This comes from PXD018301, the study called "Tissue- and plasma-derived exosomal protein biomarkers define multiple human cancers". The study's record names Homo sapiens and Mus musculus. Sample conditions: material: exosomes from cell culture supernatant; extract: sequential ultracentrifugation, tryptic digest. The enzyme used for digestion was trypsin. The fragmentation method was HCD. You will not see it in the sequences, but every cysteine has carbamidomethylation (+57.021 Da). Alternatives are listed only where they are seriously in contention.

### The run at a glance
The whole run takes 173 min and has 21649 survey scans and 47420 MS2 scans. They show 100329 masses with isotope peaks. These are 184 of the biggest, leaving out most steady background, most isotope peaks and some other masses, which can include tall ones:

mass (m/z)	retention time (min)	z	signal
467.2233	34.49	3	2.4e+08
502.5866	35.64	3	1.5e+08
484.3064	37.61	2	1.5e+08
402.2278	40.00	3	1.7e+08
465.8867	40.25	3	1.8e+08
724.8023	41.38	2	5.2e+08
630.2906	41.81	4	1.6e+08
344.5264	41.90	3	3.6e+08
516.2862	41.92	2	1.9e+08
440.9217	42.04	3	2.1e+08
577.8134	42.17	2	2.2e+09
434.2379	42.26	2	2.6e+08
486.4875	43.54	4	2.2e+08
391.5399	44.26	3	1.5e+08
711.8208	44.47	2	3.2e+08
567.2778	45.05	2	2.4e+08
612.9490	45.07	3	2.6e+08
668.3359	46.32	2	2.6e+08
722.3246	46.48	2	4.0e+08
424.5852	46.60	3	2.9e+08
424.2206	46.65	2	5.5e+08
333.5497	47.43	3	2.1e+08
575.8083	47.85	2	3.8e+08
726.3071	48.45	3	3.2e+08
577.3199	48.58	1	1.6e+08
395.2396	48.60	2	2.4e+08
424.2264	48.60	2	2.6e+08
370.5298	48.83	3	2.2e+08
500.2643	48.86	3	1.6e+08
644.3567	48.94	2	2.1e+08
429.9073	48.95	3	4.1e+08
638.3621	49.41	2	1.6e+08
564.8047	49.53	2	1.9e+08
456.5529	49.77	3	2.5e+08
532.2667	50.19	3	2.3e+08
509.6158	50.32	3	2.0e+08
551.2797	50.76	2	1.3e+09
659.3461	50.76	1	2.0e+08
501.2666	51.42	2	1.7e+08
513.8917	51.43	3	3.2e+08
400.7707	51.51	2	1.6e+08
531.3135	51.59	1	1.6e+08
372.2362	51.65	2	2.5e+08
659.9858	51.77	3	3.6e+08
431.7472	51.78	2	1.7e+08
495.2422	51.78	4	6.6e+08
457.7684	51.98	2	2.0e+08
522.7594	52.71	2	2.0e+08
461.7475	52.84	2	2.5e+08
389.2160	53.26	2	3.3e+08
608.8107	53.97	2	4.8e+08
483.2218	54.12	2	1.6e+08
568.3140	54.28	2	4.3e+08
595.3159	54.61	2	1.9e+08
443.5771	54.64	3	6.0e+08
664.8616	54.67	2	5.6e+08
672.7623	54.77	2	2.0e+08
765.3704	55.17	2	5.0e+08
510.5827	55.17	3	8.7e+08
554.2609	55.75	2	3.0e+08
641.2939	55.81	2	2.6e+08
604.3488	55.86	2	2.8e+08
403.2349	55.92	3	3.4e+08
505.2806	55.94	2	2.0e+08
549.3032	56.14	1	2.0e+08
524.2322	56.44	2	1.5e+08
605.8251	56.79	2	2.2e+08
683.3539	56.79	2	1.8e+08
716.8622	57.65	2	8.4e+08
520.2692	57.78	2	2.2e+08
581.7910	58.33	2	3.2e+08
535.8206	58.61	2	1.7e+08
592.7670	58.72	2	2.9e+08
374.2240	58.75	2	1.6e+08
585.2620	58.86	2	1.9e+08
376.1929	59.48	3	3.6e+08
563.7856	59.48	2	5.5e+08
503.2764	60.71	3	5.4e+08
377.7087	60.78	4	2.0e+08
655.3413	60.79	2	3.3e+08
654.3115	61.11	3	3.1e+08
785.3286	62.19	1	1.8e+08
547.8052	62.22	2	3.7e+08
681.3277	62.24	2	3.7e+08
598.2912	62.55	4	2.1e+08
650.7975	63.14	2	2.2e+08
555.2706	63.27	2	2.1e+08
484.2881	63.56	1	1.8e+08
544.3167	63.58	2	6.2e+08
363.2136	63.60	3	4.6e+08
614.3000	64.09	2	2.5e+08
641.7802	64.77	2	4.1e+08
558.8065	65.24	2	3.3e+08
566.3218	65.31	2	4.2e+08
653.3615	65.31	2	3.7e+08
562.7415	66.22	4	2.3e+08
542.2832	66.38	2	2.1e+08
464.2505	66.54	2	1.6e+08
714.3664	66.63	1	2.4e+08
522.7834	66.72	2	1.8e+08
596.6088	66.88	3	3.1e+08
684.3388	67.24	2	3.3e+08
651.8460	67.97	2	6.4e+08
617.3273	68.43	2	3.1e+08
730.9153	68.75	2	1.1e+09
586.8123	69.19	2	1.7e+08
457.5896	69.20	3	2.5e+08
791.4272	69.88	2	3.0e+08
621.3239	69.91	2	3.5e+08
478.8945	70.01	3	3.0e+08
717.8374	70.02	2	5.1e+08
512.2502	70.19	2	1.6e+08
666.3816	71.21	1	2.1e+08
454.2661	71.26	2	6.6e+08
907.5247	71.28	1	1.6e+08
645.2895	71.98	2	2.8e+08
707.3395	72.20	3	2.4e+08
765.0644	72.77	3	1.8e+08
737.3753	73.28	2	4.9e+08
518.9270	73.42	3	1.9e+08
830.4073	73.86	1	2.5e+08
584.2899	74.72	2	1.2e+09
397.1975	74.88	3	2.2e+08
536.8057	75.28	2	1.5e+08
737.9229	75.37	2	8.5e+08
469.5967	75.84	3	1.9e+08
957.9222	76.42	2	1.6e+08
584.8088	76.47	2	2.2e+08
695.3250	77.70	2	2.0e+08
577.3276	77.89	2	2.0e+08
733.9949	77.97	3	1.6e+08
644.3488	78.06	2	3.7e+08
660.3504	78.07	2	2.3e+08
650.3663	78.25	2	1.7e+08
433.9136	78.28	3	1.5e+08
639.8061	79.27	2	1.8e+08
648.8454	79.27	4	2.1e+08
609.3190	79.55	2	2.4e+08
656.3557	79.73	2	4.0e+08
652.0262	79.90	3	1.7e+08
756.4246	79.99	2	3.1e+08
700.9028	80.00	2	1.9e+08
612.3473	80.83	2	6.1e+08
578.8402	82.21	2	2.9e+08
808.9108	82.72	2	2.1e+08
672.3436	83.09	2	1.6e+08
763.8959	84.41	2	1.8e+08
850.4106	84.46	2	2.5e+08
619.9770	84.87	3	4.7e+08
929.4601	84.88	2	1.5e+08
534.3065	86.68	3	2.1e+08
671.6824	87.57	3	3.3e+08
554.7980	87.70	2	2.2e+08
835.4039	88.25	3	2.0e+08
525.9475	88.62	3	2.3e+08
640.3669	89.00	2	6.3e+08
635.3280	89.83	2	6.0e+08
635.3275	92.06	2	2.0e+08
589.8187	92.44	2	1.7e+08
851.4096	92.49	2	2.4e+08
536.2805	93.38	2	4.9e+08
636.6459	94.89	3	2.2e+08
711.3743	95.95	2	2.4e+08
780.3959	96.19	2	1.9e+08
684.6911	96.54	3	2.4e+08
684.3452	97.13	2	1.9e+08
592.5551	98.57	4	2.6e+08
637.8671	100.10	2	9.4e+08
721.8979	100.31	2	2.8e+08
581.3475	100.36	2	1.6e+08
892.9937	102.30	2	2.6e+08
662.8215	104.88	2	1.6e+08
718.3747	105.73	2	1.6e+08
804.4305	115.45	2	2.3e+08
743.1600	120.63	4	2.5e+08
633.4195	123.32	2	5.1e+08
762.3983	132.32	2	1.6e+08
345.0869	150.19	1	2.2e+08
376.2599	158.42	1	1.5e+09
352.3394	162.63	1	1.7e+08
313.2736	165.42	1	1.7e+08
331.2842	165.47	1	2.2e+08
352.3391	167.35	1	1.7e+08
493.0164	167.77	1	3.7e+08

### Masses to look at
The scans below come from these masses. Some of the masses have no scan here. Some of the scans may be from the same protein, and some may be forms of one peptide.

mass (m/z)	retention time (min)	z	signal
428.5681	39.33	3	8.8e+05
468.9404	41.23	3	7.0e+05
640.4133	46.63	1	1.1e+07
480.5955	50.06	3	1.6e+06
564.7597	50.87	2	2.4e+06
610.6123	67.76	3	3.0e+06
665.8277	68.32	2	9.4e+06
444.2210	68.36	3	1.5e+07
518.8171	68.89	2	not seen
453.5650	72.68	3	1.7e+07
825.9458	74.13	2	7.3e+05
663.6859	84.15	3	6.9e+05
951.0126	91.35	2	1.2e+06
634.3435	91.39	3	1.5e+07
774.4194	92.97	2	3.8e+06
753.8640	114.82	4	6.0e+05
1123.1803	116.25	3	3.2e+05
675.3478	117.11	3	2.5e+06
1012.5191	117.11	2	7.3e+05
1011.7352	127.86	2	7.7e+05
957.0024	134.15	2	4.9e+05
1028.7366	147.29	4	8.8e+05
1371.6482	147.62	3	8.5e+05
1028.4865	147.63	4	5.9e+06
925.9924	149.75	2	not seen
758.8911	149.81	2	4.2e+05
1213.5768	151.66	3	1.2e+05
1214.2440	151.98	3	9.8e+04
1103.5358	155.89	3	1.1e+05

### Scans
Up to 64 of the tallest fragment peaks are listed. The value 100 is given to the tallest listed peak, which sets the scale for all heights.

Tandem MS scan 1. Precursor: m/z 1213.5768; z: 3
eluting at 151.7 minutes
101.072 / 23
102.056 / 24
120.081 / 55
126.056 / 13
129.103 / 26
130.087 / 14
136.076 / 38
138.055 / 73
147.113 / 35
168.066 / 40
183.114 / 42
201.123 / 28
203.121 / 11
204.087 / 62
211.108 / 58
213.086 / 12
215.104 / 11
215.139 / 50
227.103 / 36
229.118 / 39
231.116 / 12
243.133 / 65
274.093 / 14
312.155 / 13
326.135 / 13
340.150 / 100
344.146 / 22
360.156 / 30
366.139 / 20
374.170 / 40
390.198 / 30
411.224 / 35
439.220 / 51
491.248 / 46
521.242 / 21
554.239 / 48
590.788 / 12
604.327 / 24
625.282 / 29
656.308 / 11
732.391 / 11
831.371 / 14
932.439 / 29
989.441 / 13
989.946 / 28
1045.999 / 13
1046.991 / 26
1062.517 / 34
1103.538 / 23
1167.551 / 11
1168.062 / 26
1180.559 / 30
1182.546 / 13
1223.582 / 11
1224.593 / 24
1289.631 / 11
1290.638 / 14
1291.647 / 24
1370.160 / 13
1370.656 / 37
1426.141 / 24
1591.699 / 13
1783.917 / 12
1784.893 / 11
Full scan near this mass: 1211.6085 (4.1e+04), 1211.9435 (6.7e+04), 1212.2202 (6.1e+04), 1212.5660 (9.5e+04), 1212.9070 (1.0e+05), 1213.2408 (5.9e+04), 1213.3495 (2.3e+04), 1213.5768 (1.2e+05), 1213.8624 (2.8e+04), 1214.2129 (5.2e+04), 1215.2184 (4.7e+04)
Candidate peptides:
  ELIPEFFYFPDFLENQNGFDLGCLQLTNEK picked at isotope +1 - 0.50
  ELIPEFFYFPDFLENQN(deam)GFDLGCLQLTNEK - 0.25
  ELIPEFFYFPDFLEN(deam)QNGFDLGCLQLTNEK - 0.05
The 1 Da shift has two readings: isotope or deamidation.
From: Neurobeachin-like protein 2 (NBEAL2, Q6ZNJ1)
Explained peaks, taking the likeliest candidate:
- Imm-Q, 101.072
- a1, 102.056
- Imm-F, 120.081
- y1-H2O, 129.103
- y1-NH3, 130.087
- Imm-Y, 136.076
- y1, 147.113
- a2, 215.139
- b2, 243.133
- int FPD, 360.156
- int PEF, 374.170
- y3, 390.198
- y4, 491.248
- int PEFF, 521.242
- y5, 604.327
- y6, 732.391
- int PEFFYF, 831.371
- y18^2, 1046.991
- y9, 1062.517
- y11, 1290.638
- y11 iso1, 1291.647

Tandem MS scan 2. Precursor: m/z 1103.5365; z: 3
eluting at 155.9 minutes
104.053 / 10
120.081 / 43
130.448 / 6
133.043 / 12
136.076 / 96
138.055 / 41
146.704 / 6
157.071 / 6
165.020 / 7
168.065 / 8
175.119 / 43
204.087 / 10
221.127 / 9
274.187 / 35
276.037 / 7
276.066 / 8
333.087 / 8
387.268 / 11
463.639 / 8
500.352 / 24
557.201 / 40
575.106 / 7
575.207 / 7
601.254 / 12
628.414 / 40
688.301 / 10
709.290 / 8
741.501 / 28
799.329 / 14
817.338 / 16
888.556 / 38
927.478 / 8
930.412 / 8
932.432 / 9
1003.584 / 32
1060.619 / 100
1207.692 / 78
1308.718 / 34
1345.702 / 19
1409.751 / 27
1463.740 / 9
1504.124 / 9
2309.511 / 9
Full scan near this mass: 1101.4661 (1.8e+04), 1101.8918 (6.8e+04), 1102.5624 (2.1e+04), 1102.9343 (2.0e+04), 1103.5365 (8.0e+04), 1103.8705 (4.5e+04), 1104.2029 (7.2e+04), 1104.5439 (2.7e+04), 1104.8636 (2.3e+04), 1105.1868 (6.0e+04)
Candidate peptides:
  ELCDGLELENEDVYM(ox)ATTFGDFIQLLVR picked at isotope +2 - 0.85
From: Cytosolic 10-formyltetrahydrofolate dehydrogenase (Aldh1l1, Q8R0Y6, Mus musculus)
Explained peaks:
- Imm-M, 104.053
- Imm-F, 120.081
- Imm-C(cam), 133.043
- Imm-Y, 136.076
- y1, 175.119
- y2, 274.187
- int CD, 276.066
- int CDG, 333.087
- y3, 387.268
- y4, 500.352
- b5-H2O, 557.201
- b5, 575.207
- y5, 628.414
- b6, 688.301
- y6, 741.501
- b7-H2O, 799.329
- b7, 817.338
- y7, 888.556
- b8, 930.412
- y8, 1003.584
- y9, 1060.619
- y10, 1207.692
- y11, 1308.718
- y12, 1409.751

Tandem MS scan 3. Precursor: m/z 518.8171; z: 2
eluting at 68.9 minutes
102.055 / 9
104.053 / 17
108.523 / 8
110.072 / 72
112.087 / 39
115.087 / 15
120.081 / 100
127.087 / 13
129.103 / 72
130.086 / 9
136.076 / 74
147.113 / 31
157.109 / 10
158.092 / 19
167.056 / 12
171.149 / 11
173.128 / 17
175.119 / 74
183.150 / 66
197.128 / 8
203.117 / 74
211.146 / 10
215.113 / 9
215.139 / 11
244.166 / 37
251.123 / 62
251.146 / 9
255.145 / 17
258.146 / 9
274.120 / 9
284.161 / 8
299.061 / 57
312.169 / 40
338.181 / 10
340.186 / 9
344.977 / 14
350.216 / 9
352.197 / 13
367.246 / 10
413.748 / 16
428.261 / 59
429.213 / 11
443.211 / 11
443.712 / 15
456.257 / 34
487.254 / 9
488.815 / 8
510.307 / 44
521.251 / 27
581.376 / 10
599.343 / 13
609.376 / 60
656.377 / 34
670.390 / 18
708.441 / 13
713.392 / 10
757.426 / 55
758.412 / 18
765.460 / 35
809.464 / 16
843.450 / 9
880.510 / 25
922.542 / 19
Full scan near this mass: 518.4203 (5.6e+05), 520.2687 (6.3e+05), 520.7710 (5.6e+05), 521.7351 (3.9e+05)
Candidate peptides:
  PIRLEVGPR - 0.99
From: Bifunctional glutamate/proline--tRNA ligase (EPRS1, P07814)
Explained peaks:
- Imm-E, 102.055
- Imm-R-NH3, 112.087
- y1-H2O, 157.109
- y1-NH3, 158.092
- y1, 175.119
- a2, 183.150
- b2, 211.146
- y2-NH3, 255.145
- y3-NH3, 312.169
- b3-NH3, 350.216
- b3, 367.246
- y7^2, 413.748
- y4, 428.261
- prec-NH3^2, 510.307
- a5, 581.376
- b5, 609.376
- y6, 670.390
- b6, 708.441
- b7, 765.460
- y7-NH3, 809.464
- y8-NH3, 922.542

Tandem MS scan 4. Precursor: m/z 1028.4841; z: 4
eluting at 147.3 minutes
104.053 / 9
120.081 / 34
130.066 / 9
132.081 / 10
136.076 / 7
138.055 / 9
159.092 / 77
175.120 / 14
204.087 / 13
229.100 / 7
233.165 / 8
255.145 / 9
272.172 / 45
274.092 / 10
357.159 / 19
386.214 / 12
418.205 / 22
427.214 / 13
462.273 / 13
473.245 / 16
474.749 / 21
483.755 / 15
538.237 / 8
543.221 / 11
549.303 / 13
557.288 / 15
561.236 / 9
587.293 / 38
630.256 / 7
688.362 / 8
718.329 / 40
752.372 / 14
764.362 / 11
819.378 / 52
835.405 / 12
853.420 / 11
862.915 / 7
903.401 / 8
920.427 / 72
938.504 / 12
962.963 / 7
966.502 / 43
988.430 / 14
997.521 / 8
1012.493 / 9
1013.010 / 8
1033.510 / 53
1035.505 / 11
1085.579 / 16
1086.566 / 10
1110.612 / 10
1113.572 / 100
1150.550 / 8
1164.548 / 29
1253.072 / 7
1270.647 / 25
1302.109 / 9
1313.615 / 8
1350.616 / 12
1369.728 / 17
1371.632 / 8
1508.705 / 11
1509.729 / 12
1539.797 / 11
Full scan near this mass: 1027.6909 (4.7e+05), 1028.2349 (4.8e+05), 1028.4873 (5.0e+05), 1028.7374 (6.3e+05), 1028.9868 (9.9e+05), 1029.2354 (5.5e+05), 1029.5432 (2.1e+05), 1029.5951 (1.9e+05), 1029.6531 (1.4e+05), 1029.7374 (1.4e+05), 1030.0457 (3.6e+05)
Candidate peptides:
  RHEDTLTLFPMRGESVTVTMDN(deam)VGTWMLTTMNSNPK - 0.25
  RHEDTLTLFPMRGESVTVTMDNVGTWMLTTMN(deam)SNPK - 0.20
  RHEDTLTLFPMRGESVTVTMDNVGTWMLTTMNSN(deam)PK - 0.05
  RHEDTLTLFPMRGESVTVTMDNVGTWMLTTMNSNPK picked at isotope +1 - 0.05
The 1 Da shift has two readings: isotope or deamidation.
From: Coagulation factor V (F5, O88783, Mus musculus), if the peptide is right
Explained peaks, taking the likeliest candidate:
- Imm-M, 104.053
- Imm-F, 120.081
- Imm-W, 159.092
- b7-H2O^2, 418.205
- b7^2, 427.214
- b8-H2O^2, 474.749
- b8^2, 483.755
- b4, 538.237
- b9^2, 557.288
- b6, 752.372
- b7-H2O, 835.405
- b7, 853.420
- a8, 938.504
- b8, 966.502
- a9, 1085.579
- b9, 1113.572

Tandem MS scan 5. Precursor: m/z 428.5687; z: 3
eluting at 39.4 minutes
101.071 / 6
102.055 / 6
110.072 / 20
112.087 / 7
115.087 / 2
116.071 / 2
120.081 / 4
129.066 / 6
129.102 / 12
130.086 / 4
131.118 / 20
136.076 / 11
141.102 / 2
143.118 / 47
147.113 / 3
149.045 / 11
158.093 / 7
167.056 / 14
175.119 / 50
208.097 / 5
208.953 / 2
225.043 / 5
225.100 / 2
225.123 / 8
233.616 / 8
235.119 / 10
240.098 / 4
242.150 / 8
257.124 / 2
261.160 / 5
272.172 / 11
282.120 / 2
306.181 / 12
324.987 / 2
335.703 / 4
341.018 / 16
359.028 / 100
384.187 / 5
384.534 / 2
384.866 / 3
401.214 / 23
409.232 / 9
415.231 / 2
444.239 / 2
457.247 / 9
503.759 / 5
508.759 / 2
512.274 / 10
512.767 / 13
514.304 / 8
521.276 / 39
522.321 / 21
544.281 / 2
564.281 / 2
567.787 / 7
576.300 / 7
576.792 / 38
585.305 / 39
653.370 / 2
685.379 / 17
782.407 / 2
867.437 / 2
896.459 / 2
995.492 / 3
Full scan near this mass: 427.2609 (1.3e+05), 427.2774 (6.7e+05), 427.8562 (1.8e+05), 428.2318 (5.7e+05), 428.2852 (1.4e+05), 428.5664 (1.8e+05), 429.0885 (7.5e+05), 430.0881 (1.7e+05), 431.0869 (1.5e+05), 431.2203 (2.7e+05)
Candidate peptides:
  LQQNERLPER picked at isotope +1 - 0.99
From: Neurobeachin-like protein 2 (NBEAL2, Q6ZNJ1)
Explained peaks:
- Imm-Q, 101.071
- Imm-E, 102.055
- Imm-R-NH3, 112.087
- y1-NH3, 158.093
- y1, 175.119
- b2-NH3, 225.123
- b2, 242.150
- y5^2, 335.703
- y3-NH3, 384.187
- y3, 401.214
- y7^2, 457.247
- y8-H2O^2, 512.274
- y8-NH3^2, 512.767
- y4, 514.304
- y8^2, 521.276
- y9-H2O^2, 576.300
- y9-NH3^2, 576.792
- y9^2, 585.305
- y5-NH3, 653.370
- y7-NH3, 896.459

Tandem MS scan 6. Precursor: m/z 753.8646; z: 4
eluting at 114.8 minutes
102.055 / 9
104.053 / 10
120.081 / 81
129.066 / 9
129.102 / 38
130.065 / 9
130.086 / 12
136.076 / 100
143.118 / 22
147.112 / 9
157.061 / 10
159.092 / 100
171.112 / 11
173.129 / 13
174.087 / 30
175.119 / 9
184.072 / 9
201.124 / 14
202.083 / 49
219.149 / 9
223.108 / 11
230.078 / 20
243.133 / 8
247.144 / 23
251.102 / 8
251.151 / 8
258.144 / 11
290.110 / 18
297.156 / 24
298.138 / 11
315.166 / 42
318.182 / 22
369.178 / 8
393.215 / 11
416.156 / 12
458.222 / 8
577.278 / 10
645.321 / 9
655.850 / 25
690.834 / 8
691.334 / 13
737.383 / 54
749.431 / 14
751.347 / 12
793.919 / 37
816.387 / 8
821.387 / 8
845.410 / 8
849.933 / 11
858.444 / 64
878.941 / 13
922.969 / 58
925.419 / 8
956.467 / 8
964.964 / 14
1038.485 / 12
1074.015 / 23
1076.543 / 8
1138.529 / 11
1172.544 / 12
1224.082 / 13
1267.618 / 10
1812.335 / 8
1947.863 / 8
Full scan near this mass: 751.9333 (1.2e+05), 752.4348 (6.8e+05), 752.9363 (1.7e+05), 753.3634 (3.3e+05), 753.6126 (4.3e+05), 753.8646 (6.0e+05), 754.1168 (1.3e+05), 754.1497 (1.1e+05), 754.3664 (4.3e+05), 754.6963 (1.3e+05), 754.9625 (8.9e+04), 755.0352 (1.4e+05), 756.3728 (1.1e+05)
Candidate peptides:
  NSIYSGLEAFGDVKLEDTYFDRDVEK picked at isotope +2 - 0.90
From: Hydroxymethylglutaryl-CoA synthase, cytoplasmic (HMGCS1, Q01581)
Explained peaks:
- Imm-E, 102.055
- Imm-F, 120.081
- y1-H2O, 129.102
- y1-NH3, 130.086
- Imm-Y, 136.076
- y1, 147.112
- a2, 174.087
- b2-H2O, 184.072
- b2, 202.083
- y2-H2O, 258.144
- b3-H2O, 297.156
- b3-NH3, 298.138
- b3, 315.166
- y14^2, 878.941
- y16^2, 964.964
- y18^2, 1074.015
- y19^2, 1138.529
- y9, 1172.544

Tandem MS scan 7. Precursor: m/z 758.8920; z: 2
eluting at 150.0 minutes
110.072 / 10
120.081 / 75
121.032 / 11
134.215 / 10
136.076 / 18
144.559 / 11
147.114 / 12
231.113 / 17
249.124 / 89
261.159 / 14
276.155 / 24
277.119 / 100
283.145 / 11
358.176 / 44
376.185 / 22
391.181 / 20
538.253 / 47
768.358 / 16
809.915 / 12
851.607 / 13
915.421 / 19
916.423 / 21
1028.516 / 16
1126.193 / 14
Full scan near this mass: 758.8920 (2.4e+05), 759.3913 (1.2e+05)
Candidate peptides:
  EFVLLFMVFDEK - 0.99
From: Coagulation factor V (F5, O88783, Mus musculus)
Explained peaks:
- Imm-F, 120.081
- y1, 147.114
- a2, 249.124
- int LF, 261.159
- y2, 276.155
- b2, 277.119
- b3-H2O, 358.176
- b3, 376.185
- y3, 391.181
- y4, 538.253
- y6, 768.358
- y7, 915.421
- y7 iso1, 916.423
- y8, 1028.516

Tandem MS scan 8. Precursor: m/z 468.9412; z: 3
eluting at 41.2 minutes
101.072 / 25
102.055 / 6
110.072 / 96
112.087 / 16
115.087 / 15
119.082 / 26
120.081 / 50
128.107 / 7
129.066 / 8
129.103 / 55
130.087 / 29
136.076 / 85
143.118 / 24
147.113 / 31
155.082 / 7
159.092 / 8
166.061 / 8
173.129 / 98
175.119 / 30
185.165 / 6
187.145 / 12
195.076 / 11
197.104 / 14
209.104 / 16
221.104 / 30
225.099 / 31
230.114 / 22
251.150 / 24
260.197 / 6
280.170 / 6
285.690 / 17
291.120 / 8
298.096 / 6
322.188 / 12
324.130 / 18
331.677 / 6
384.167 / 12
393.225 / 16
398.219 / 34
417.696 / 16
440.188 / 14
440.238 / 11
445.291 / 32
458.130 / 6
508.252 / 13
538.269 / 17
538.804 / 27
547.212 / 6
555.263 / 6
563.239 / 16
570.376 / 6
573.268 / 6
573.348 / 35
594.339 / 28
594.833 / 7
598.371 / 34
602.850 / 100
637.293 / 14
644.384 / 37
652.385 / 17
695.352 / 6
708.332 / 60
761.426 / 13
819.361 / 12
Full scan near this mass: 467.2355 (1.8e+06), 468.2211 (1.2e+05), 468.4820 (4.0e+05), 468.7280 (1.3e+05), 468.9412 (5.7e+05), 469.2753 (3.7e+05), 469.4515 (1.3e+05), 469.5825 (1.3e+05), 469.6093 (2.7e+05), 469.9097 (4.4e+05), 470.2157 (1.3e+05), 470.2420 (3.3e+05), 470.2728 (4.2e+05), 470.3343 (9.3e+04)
Candidate peptides:
  TVGRALYAQARAK - 0.99
From: Inter-alpha-trypsin inhibitor heavy chain H2 (ITIH2, P19823)
Explained peaks:
- Imm-Q, 101.072
- Imm-R-NH3, 112.087
- y1-H2O, 129.103
- y1-NH3, 130.087
- Imm-Y, 136.076
- y1, 147.113
- a2, 173.129
- y4, 445.291
- a6, 570.376
- y5, 573.348
- b11^2, 594.339
- b6, 598.371
- y11^2, 602.850
- y6, 644.384
- y12^2, 652.385
- b7, 761.426

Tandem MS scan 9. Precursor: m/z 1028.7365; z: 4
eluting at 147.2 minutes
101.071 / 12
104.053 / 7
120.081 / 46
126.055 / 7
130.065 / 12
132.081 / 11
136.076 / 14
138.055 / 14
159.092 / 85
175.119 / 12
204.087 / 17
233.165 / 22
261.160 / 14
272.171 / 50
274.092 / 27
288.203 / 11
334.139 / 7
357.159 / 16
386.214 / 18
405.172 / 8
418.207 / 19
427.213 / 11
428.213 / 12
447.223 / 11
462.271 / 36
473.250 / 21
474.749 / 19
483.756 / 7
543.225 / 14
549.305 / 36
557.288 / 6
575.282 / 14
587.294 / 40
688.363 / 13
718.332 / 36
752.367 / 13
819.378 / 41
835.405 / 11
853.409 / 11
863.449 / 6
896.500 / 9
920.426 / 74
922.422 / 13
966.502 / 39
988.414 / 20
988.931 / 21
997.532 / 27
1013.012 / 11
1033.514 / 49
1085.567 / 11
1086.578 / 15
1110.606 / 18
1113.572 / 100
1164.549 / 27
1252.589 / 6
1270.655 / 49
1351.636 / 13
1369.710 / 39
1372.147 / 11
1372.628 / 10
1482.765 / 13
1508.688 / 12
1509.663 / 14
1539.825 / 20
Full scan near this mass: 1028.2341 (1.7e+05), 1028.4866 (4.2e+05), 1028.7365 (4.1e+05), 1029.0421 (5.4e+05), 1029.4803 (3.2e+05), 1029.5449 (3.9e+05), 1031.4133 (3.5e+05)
Candidate peptides:
  RHEDTLTLFPMRGESVTVTMDN(deam)VGTWMLTTMNSNPK picked at isotope +1 - 0.20
  RHEDTLTLFPMRGESVTVTMDNVGTWMLTTMN(deam)SNPK picked at isotope +1 - 0.20
  RHEDTLTLFPMRGESVTVTMDNVGTWMLTTMNSN(deam)PK picked at isotope +1 - 0.05
From: Coagulation factor V (F5, O88783, Mus musculus), if the peptide is right
Explained peaks, taking the likeliest candidate:
- Imm-M, 104.053
- Imm-F, 120.081
- Imm-W, 159.092
- b7-H2O^2, 418.207
- b7^2, 427.213
- y4-NH3, 428.213
- b8-H2O^2, 474.749
- b8^2, 483.756
- b9^2, 557.288
- b6, 752.367
- b7-H2O, 835.405
- b7, 853.409
- b8, 966.502
- b9, 1113.572

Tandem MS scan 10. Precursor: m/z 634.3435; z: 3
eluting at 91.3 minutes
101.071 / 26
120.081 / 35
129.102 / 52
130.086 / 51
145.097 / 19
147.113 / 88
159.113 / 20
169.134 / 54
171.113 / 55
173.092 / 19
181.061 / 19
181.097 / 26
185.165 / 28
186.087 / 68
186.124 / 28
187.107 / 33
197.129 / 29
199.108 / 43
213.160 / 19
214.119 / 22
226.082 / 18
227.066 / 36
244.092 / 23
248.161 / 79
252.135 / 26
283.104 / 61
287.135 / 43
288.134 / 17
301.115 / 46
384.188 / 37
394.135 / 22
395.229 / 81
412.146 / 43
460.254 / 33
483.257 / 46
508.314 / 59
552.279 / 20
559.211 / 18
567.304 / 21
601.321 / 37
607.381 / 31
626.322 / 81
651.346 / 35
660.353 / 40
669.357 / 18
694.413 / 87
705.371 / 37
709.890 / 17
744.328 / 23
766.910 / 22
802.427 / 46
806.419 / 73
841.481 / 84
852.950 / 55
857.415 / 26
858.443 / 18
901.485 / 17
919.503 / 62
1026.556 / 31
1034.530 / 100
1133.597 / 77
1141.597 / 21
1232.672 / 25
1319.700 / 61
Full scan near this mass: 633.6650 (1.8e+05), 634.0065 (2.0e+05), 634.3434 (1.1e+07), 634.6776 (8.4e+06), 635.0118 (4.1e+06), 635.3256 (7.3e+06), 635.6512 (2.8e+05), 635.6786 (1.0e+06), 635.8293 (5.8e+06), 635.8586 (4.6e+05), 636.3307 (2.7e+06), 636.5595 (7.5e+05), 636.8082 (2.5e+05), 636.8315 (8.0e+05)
Candidate peptides:
  VPTANVSVVDLTCRLEK - 0.99
From: Glyceraldehyde-3-phosphate dehydrogenase (GAPDH, P04406)
Explained peaks:
- y1-H2O, 129.102
- y1-NH3, 130.086
- y1, 147.113
- a2, 169.134
- b2, 197.129
- int TAN, 287.135
- int PTAN, 384.188
- y7^2, 460.254
- b5, 483.257
- y9^2, 567.304
- y16^3, 601.321
- b7-H2O, 651.346
- y11^2, 660.353
- b7, 669.357
- y5, 705.371
- y12^2, 709.890
- y13^2, 766.910
- y14^2, 802.427
- y6, 806.419
- y15^2, 852.950
- y16^2, 901.485
- y7, 919.503
- y8, 1034.530
- y9, 1133.597
- y10, 1232.672
- y11, 1319.700

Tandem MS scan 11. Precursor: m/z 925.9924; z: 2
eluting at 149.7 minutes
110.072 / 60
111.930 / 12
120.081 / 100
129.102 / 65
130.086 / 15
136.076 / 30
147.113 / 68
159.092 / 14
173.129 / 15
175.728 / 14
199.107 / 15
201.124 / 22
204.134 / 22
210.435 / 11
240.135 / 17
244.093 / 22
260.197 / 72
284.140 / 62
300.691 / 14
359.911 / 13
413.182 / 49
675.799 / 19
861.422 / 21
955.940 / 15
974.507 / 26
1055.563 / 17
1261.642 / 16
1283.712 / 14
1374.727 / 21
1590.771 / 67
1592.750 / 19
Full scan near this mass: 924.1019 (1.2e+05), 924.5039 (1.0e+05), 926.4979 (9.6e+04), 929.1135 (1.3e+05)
Candidate peptides:
  RSLLEMMLESALTDIK picked at isotope +1 - 0.90
From: Neurobeachin-like protein 2 (NBEAL2, Q6ZNJ1)
Explained peaks:
- y1-H2O, 129.102
- y1-NH3, 130.086
- y1, 147.113
- y2, 260.197
- b7, 861.422
- b8, 974.507
- b11, 1261.642
- b12, 1374.727
- b14, 1590.771

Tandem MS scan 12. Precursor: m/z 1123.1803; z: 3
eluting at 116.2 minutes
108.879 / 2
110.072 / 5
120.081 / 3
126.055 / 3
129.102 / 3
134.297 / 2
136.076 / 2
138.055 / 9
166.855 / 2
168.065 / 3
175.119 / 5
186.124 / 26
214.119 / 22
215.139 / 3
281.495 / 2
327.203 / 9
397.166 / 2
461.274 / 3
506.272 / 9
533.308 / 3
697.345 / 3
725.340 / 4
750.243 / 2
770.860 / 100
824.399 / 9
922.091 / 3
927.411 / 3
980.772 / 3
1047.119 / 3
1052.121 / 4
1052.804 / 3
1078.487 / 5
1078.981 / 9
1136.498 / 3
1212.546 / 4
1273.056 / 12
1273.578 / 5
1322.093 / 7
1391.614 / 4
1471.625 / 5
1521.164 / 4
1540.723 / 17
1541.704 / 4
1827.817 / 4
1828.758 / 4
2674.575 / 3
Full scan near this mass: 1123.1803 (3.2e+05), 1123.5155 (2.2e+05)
Candidate peptides:
  NVLTCHVCLDICNIDPSCGFGSWRPSFR - 0.90
From: Collagen alpha-3(VI) chain (COL6A3, P12111)
Explained peaks:
- Imm-H, 110.072
- Imm-F, 120.081
- y1, 175.119
- a2, 186.124
- b2, 214.119
- int LT, 215.139
- b3, 327.203
- int CHV, 397.166
- y4, 506.272
- a6, 697.345
- b6, 725.340
- y13^2, 770.860
- b7, 824.399
- y18^2, 1078.487
- y18^2 iso1, 1078.981
- b10, 1212.546
- y22^2, 1322.093
- b25-NH3^2, 1471.625
- y25^2, 1521.164
- y13, 1540.723
- b15, 1827.817

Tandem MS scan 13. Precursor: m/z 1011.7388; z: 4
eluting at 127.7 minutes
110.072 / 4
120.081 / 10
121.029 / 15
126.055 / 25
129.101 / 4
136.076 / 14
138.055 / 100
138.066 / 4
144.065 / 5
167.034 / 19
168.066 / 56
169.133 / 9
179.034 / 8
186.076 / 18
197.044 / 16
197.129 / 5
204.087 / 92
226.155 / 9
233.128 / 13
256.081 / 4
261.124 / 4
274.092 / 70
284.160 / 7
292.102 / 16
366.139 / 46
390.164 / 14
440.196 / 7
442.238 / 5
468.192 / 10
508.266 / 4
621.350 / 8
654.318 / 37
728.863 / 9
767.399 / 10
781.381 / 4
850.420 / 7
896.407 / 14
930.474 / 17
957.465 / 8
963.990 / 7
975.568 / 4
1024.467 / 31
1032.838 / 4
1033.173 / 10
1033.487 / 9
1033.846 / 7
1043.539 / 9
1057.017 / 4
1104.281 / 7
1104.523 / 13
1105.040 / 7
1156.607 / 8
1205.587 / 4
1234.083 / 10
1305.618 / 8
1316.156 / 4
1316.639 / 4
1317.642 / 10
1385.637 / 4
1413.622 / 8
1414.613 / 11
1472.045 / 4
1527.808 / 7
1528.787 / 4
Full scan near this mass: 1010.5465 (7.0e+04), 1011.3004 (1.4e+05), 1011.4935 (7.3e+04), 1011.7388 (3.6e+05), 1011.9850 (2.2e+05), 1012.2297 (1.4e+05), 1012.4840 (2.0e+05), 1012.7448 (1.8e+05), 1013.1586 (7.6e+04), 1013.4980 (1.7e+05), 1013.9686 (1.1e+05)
Candidate peptides:
  RGFFICDQPYEPVSPYSCKEAPCVLIYIPDGHTK - 0.90
From: Bifunctional glutamate/proline--tRNA ligase (EPRS1, P07814)
Explained peaks:
- Imm-H, 110.072
- Imm-F, 120.081
- y1-H2O, 129.101
- Imm-Y, 136.076
- int PVS, 284.160
- int PYE, 390.164
- b7-NH3^2, 440.196
- y4, 442.238
- b4, 508.266
- b5, 621.350
- y6, 654.318
- y7, 767.399
- b6, 781.381
- b7, 896.407
- y8, 930.474
- b8, 1024.467
- y9, 1043.539
- y23^2, 1316.156
- a11, 1385.637
- b11, 1413.622

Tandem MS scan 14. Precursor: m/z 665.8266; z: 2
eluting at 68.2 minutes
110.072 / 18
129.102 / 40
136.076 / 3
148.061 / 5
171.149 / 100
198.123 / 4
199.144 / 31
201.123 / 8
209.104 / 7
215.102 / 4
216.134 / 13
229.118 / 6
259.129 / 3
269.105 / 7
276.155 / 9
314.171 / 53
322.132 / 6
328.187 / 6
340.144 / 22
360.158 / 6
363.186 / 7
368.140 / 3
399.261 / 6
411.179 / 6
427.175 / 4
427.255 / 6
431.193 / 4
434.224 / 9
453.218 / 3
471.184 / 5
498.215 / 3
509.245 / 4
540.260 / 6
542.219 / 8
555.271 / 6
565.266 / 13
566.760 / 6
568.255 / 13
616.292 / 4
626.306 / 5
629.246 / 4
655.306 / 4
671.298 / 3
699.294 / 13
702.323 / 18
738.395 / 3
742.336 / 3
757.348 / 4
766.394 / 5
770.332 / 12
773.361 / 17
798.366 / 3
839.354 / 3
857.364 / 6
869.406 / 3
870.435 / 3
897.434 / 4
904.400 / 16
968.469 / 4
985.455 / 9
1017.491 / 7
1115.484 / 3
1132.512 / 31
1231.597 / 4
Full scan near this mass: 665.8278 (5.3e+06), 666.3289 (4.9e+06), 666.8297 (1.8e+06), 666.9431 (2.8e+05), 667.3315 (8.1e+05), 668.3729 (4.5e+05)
Candidate peptides:
  VVDLMAHMASKE - 0.99
From: Glyceraldehyde-3-phosphate dehydrogenase (GAPDH, P04406)
Explained peaks:
- Imm-H, 110.072
- y1, 148.061
- a2, 171.149
- int SK-H2O, 198.123
- b2, 199.144
- int DL-CO, 201.123
- int AH, 209.104
- int VD, 215.102
- int SK, 216.134
- int DL, 229.118
- y2-NH3, 259.129
- int HM, 269.105
- y2, 276.155
- b3, 314.171
- int VDL, 328.187
- int MAH, 340.144
- int DLM, 360.158
- y3, 363.186
- a4, 399.261
- int AHMA, 411.179
- int HMAS, 427.175
- b4, 427.255
- int DLMA, 431.193
- y4, 434.224
- int MAHM, 471.184
- y9^2, 509.245
- y5, 565.266
- y10^2, 566.760
- y11^2, 616.292
- y6, 702.323
- a7, 738.395
- b7, 766.394
- y7, 773.361
- b8, 897.434
- y8, 904.400
- b9, 968.469
- y9, 1017.491
- y10-NH3, 1115.484
- y10, 1132.512

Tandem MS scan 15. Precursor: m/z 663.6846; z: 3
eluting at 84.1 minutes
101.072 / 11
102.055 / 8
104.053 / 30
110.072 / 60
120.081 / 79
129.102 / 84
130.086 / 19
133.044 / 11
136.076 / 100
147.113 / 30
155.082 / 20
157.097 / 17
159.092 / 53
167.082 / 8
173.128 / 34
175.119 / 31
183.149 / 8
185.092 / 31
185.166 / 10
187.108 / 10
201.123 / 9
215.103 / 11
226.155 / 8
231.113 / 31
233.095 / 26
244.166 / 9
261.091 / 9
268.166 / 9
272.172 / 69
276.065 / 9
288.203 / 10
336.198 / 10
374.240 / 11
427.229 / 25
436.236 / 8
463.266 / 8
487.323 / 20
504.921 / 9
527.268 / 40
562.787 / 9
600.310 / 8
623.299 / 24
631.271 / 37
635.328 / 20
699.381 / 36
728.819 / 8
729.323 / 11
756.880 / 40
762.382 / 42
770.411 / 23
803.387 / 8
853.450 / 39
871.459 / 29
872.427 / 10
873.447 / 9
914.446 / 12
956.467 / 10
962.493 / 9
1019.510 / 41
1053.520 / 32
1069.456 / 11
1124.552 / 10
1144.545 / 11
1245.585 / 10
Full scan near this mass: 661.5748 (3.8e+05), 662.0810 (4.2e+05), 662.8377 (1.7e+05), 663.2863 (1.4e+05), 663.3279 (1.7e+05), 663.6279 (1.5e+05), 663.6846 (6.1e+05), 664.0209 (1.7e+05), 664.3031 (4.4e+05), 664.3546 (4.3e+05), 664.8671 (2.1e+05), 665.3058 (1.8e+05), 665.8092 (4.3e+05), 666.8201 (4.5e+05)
Candidate peptides:
  TSRAPSVATVGSICDLNLK - 0.99
From: Filamin-B (FLNB, O75369)
Explained peaks:
- y1-H2O, 129.102
- y1-NH3, 130.086
- Imm-C(cam), 133.044
- y1, 147.113
- y4^2, 244.166
- y3, 374.240
- b9-H2O^2, 427.229
- b9^2, 436.236
- y4, 487.323
- b6, 600.310
- b7, 699.381
- y6, 762.382
- b8, 770.411
- b9-H2O, 853.450
- b9, 871.459
- y8, 962.493
- y9, 1019.510

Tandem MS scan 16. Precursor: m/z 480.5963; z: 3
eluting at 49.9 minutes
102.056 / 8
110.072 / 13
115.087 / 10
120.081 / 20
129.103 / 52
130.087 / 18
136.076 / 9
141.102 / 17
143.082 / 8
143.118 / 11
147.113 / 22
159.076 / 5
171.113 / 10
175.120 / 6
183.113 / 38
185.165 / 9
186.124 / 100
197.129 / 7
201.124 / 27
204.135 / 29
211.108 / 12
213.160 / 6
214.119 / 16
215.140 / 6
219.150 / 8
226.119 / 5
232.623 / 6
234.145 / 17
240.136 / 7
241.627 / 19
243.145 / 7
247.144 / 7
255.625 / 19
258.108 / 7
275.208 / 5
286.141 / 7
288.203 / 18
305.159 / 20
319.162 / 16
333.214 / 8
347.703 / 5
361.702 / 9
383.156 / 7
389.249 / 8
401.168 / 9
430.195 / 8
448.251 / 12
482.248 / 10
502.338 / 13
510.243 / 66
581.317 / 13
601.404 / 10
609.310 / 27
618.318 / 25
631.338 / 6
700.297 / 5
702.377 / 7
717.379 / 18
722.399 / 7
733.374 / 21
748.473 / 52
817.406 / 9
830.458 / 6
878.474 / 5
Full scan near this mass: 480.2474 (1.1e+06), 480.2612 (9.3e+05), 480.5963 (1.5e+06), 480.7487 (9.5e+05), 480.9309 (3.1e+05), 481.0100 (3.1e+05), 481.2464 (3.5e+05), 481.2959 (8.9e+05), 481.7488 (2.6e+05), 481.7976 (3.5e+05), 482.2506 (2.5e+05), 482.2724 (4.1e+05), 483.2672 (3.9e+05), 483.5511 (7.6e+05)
Candidate peptides:
  ERSHVLVGLEDGK picked at isotope +1 - 0.98
From: Neurobeachin-like protein 2 (NBEAL2, Q6ZNJ1)
Explained peaks:
- a1, 102.056
- Imm-H, 110.072
- y1-H2O, 129.103
- y1-NH3, 130.087
- y1, 147.113
- y2-H2O, 186.124
- y2, 204.135
- b4^2, 255.625
- b5^2, 305.159
- y3, 319.162
- b6^2, 361.702
- y4-H2O, 430.195
- a4, 482.248
- b4, 510.243
- a5, 581.317
- b5, 609.310
- y7, 717.379
- b6, 722.399
- y8, 830.458

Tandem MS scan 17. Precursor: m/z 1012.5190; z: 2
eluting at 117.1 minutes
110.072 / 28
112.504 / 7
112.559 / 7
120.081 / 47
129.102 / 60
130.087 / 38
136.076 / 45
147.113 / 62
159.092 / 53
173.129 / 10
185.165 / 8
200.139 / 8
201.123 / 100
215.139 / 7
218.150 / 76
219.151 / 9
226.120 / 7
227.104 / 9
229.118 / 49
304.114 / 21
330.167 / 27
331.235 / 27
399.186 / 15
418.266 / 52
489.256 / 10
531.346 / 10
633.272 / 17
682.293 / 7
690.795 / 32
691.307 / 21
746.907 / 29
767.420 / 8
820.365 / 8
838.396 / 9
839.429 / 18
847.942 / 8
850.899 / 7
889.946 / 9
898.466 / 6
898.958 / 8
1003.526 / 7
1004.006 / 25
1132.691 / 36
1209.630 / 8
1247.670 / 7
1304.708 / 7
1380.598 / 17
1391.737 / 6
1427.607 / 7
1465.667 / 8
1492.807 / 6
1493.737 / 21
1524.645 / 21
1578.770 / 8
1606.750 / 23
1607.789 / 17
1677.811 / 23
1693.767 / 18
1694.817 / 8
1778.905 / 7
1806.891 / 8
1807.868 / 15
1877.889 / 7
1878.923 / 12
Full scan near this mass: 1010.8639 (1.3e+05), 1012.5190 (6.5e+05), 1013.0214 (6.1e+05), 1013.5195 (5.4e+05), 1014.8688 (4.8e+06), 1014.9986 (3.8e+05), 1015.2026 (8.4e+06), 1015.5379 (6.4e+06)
Candidate peptides:
  DITSDTSGDFRNALLSLAK - 0.99
From: Annexin A1 (ANXA1, P04083)
Explained peaks:
- Imm-F, 120.081
- y1-H2O, 129.102
- y1-NH3, 130.087
- y1, 147.113
- y2-H2O, 200.139
- a2, 201.123
- int IT, 215.139
- y2, 218.150
- b2, 229.118
- int TSD, 304.114
- b3, 330.167
- y3, 331.235
- b4-H2O, 399.186
- y4, 418.266
- int FRNA, 489.256
- y5, 531.346
- b6, 633.272
- b13-NH3^2, 682.293
- b13^2, 690.795
- y14^2, 746.907
- b16-H2O^2, 838.396
- y16-NH3^2, 839.429
- y16^2, 847.942
- y17-NH3^2, 889.946
- y17^2, 898.466
- prec-H2O^2, 1003.526
- prec-NH3^2, 1004.006
- y10, 1132.691
- y12, 1304.708
- b13, 1380.598
- y13, 1391.737
- y14, 1492.807
- a15, 1578.770
- b15, 1606.750
- y16-NH3, 1677.811
- y17-NH3, 1778.905
- b17, 1806.891
- b18, 1877.889

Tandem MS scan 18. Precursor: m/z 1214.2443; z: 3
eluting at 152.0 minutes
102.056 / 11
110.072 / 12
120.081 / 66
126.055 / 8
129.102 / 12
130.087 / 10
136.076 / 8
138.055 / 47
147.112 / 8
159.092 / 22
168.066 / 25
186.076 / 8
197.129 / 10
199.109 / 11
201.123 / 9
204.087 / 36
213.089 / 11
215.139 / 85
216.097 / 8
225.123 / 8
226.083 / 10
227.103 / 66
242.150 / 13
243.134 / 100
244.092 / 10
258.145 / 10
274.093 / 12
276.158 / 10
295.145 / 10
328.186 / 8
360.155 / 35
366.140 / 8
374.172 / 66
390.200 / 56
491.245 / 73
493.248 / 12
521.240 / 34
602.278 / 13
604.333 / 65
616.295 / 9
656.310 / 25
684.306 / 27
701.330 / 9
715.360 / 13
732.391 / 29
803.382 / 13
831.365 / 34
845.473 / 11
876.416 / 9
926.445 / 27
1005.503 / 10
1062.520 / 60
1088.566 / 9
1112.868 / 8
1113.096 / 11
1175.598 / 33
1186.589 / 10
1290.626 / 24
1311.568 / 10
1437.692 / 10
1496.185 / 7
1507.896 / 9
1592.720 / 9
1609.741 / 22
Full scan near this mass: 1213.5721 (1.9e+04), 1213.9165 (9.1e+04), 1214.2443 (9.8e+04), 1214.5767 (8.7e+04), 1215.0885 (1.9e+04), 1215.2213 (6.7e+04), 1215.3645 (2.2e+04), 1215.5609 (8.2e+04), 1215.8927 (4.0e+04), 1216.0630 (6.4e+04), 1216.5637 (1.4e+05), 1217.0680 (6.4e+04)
Candidate peptides:
  ELIPEFFYFPDFLENQN(deam)GFDLGCLQLTNEK picked at isotope +2 - 0.90
From: Neurobeachin-like protein 2 (NBEAL2, Q6ZNJ1)
Explained peaks:
- a1, 102.056
- Imm-F, 120.081
- y1-H2O, 129.102
- y1-NH3, 130.087
- Imm-Y, 136.076
- y1, 147.112
- int PE-CO, 199.109
- int PD, 213.089
- a2, 215.139
- int TN, 216.097
- b2-H2O, 225.123
- int EN-H2O, 226.083
- int PE, 227.103
- int LQ, 242.150
- b2, 243.134
- int EN, 244.092
- y2-H2O, 258.145
- y2, 276.158
- int FF, 295.145
- int FPD, 360.155
- int PEF, 374.172
- y3, 390.200
- y4, 491.245
- int PEFF, 521.240
- int PDFLE, 602.278
- y5, 604.333
- int PEFFY, 684.306
- y6-NH3, 715.360
- y6, 732.391
- int PEFFYF, 831.365
- y7, 845.473
- y16^2, 926.445
- y8, 1005.503
- y9, 1062.520
- y10, 1175.598
- b9, 1186.589
- y11, 1290.626
- y12, 1437.692
- y14-NH3, 1592.720
- y14, 1609.741

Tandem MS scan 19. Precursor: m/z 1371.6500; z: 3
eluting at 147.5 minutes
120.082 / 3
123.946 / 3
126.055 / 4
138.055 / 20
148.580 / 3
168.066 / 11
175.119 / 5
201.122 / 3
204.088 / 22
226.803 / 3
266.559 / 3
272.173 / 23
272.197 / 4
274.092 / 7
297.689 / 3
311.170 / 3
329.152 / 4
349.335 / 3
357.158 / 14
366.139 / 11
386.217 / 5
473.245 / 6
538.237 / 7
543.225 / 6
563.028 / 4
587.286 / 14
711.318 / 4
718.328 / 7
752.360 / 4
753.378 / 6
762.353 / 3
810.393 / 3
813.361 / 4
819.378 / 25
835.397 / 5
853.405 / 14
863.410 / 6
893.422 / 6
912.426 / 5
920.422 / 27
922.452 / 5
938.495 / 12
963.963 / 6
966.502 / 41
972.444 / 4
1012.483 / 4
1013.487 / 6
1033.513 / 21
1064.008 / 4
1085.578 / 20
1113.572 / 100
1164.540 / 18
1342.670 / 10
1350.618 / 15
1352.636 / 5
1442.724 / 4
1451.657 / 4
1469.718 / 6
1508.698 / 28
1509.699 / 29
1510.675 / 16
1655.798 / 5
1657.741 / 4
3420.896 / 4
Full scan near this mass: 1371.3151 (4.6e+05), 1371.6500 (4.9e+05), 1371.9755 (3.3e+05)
Candidate peptides:
  RHEDTLTLFPM(ox)RGESVTVTMDNVGTWMLTSMNSSPR - 0.60
From: Coagulation factor V (F5, P12259), if the peptide is right
Explained peaks:
- Imm-F, 120.082
- y1, 175.119
- y2, 272.173
- b4, 538.237
- b6, 752.360
- b7-H2O, 835.397
- b7, 853.405
- b8, 966.502
- a9, 1085.578
- b9, 1113.572

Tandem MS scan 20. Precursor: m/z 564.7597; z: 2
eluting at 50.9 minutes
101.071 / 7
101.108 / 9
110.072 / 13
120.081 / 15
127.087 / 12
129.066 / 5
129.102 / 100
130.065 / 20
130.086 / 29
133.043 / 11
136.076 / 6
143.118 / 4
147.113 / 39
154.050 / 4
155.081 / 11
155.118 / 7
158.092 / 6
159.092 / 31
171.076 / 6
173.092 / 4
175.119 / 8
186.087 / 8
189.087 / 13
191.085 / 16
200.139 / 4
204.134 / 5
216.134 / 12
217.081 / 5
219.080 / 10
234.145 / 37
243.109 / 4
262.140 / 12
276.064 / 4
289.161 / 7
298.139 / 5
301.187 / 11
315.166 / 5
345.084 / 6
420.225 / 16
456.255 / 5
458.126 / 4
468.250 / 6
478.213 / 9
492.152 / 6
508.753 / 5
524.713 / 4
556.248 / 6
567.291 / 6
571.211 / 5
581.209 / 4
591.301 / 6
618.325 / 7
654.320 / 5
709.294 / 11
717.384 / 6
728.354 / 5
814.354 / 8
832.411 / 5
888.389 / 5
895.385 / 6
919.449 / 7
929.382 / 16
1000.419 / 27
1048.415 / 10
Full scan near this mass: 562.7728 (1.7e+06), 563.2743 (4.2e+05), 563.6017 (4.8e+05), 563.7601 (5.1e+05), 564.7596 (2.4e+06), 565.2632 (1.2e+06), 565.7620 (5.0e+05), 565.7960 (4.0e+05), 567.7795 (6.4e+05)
Candidate peptides:
  KADCSFWSK - 0.99
From: Thyroglobulin (TG, P01266)
Explained peaks:
- a1, 101.108
- Imm-F, 120.081
- y1-H2O, 129.102
- y1-NH3, 130.086
- Imm-C(cam), 133.043
- y1, 147.113
- Imm-W, 159.092
- b2, 200.139
- y2-H2O, 216.134
- y2, 234.145
- int DC, 276.064
- b3-NH3, 298.139
- b3, 315.166
- y3, 420.225
- prec-NH3^2, 556.248
- y4, 567.291
- y5, 654.320
- b6, 709.294
- y6, 814.354
- y7, 929.382
- y8, 1000.419

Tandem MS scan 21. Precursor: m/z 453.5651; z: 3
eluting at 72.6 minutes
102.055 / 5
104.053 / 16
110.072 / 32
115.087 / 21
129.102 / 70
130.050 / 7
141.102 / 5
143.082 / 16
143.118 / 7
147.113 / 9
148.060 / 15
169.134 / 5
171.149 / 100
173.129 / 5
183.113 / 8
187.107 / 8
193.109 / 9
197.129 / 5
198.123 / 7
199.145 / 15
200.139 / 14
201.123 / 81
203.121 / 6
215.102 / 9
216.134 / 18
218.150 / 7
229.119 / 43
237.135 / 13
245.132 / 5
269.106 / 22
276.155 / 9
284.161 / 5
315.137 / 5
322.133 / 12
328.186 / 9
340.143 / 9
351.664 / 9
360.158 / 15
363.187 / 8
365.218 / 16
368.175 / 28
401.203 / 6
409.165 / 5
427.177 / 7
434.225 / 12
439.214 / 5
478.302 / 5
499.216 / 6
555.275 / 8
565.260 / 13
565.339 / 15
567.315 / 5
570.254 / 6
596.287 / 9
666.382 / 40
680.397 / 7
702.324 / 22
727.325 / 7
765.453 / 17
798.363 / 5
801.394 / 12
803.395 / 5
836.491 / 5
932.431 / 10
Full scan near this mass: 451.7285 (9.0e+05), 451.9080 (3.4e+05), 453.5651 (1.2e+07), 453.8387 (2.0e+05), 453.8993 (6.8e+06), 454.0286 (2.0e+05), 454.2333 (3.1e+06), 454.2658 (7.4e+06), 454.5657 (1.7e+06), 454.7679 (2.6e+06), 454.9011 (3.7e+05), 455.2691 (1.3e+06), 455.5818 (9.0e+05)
Candidate peptides: no reliable match

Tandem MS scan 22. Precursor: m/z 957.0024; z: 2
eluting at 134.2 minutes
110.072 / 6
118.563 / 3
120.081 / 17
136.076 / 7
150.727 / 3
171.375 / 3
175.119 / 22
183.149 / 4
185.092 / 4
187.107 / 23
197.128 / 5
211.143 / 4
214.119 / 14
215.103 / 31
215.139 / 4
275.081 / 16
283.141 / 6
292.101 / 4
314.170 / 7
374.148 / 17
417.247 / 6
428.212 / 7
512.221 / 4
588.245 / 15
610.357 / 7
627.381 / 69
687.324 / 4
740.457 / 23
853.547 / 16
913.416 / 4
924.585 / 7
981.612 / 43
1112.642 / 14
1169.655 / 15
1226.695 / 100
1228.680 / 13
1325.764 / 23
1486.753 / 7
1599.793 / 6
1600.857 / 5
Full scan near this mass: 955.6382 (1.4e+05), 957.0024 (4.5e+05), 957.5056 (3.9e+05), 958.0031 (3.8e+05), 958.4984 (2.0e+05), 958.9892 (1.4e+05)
Candidate peptides:
  DVVNCVGGMGALLPLLER - 0.99
From: Neurobeachin-like protein 2 (NBEAL2, Q6ZNJ1)
Explained peaks:
- y1, 175.119
- int LP-CO, 183.149
- a2, 187.107
- int LP, 211.143
- int VN, 214.119
- b2, 215.103
- int NC, 275.081
- b3, 314.170
- int VNC, 374.148
- y3, 417.247
- b4, 428.212
- b5, 588.245
- y5-NH3, 610.357
- y5, 627.381
- b6, 687.324
- y6, 740.457
- y7, 853.547
- y8, 924.585
- y9, 981.612
- y10, 1112.642
- y11, 1169.655
- y12, 1226.695
- y13, 1325.764

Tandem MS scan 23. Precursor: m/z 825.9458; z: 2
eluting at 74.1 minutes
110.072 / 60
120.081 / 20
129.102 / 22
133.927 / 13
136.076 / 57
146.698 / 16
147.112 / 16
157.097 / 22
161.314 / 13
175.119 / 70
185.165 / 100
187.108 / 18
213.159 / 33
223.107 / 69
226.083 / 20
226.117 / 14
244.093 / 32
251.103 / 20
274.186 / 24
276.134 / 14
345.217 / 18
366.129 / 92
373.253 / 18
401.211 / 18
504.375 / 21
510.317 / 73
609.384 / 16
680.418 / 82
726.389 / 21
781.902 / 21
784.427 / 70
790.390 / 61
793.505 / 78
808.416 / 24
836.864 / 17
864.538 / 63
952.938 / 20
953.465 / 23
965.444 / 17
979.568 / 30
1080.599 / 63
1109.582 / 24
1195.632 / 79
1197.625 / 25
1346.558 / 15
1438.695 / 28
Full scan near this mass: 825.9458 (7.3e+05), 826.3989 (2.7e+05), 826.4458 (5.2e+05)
Candidate peptides:
  VLDQDTDAIAVHVVR - 0.99
From: Neurobeachin-like protein 2 (NBEAL2, Q6ZNJ1)
Explained peaks:
- Imm-H, 110.072
- y1, 175.119
- a2, 185.165
- b2, 213.159
- int DQ, 244.093
- y2, 274.186
- y3, 373.253
- y4, 510.317
- y5, 609.384
- y6, 680.418
- y7, 793.505
- y8, 864.538
- b9-H2O, 953.465
- y9, 979.568
- y10, 1080.599
- y11, 1195.632

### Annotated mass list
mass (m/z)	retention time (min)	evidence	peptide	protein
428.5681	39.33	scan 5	LQQNERLPER picked at isotope +1	NBEAL2
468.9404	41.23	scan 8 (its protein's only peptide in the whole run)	TVGRALYAQARAK	ITIH2 (rests on one peptide)
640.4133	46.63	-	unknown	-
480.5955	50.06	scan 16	ERSHVLVGLEDGK picked at isotope +1	NBEAL2
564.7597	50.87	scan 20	KADCSFWSK	TG
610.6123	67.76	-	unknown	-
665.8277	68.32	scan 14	VVDLMAHMASKE	GAPDH
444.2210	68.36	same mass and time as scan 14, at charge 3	VVDLMAHMASKE	GAPDH
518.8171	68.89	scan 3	PIRLEVGPR	EPRS1
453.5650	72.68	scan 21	unknown	-
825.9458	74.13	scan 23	VLDQDTDAIAVHVVR	NBEAL2
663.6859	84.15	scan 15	TSRAPSVATVGSICDLNLK	FLNB
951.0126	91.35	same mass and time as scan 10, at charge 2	VPTANVSVVDLTCRLEK	GAPDH
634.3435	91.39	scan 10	VPTANVSVVDLTCRLEK	GAPDH
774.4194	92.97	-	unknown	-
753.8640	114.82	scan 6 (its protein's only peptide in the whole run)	NSIYSGLEAFGDVKLEDTYFDRDVEK picked at isotope +2	HMGCS1 (rests on one peptide)
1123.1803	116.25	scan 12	NVLTCHVCLDICNIDPSCGFGSWRPSFR	COL6A3
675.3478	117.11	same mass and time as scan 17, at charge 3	DITSDTSGDFRNALLSLAK	ANXA1
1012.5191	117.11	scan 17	DITSDTSGDFRNALLSLAK	ANXA1
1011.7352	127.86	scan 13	RGFFICDQPYEPVSPYSCKEAPCVLIYIPDGHTK	EPRS1
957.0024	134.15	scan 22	DVVNCVGGMGALLPLLER	NBEAL2
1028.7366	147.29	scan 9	RHEDTLTLFPMRGESVTVTMDN(deam)VGTWMLTTMNSNPK picked at isotope +1 (only a guess)	F5, if the peptide is right
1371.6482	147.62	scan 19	RHEDTLTLFPM(ox)RGESVTVTMDNVGTWMLTSMNSSPR (uncertain)	F5, if the peptide is right
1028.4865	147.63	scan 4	RHEDTLTLFPMRGESVTVTMDN(deam)VGTWMLTTMNSNPK (only a guess)	F5, if the peptide is right
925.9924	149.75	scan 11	RSLLEMMLESALTDIK picked at isotope +1	NBEAL2
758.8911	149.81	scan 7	EFVLLFMVFDEK	F5
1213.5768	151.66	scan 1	ELIPEFFYFPDFLENQNGFDLGCLQLTNEK picked at isotope +1 (uncertain)	NBEAL2
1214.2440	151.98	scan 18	ELIPEFFYFPDFLENQN(deam)GFDLGCLQLTNEK picked at isotope +2	NBEAL2
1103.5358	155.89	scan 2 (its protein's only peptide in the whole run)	ELCDGLELENEDVYM(ox)ATTFGDFIQLLVR picked at isotope +2	Aldh1l1 (rests on one peptide)

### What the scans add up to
- Scans 1, 5, 11, 16, 18, 22 and 23: 6 peptides of Neurobeachin-like protein 2 (NBEAL2, Q6ZNJ1). These scans cover residues 372-386, 884-901, 1186-1195, 1494-1509, 2214-2243 and 2698-2710 of its 2754 residues.
- Scans 3 and 13: 2 peptides of Bifunctional glutamate/proline--tRNA ligase (EPRS1, P07814). These scans cover residues 675-708 and 1364-1372 of its 1512 residues.
- Scans 10 and 14: 2 peptides of Glyceraldehyde-3-phosphate dehydrogenase (GAPDH, P04406). These scans cover residues 235-251 and 324-335 of its 335 residues.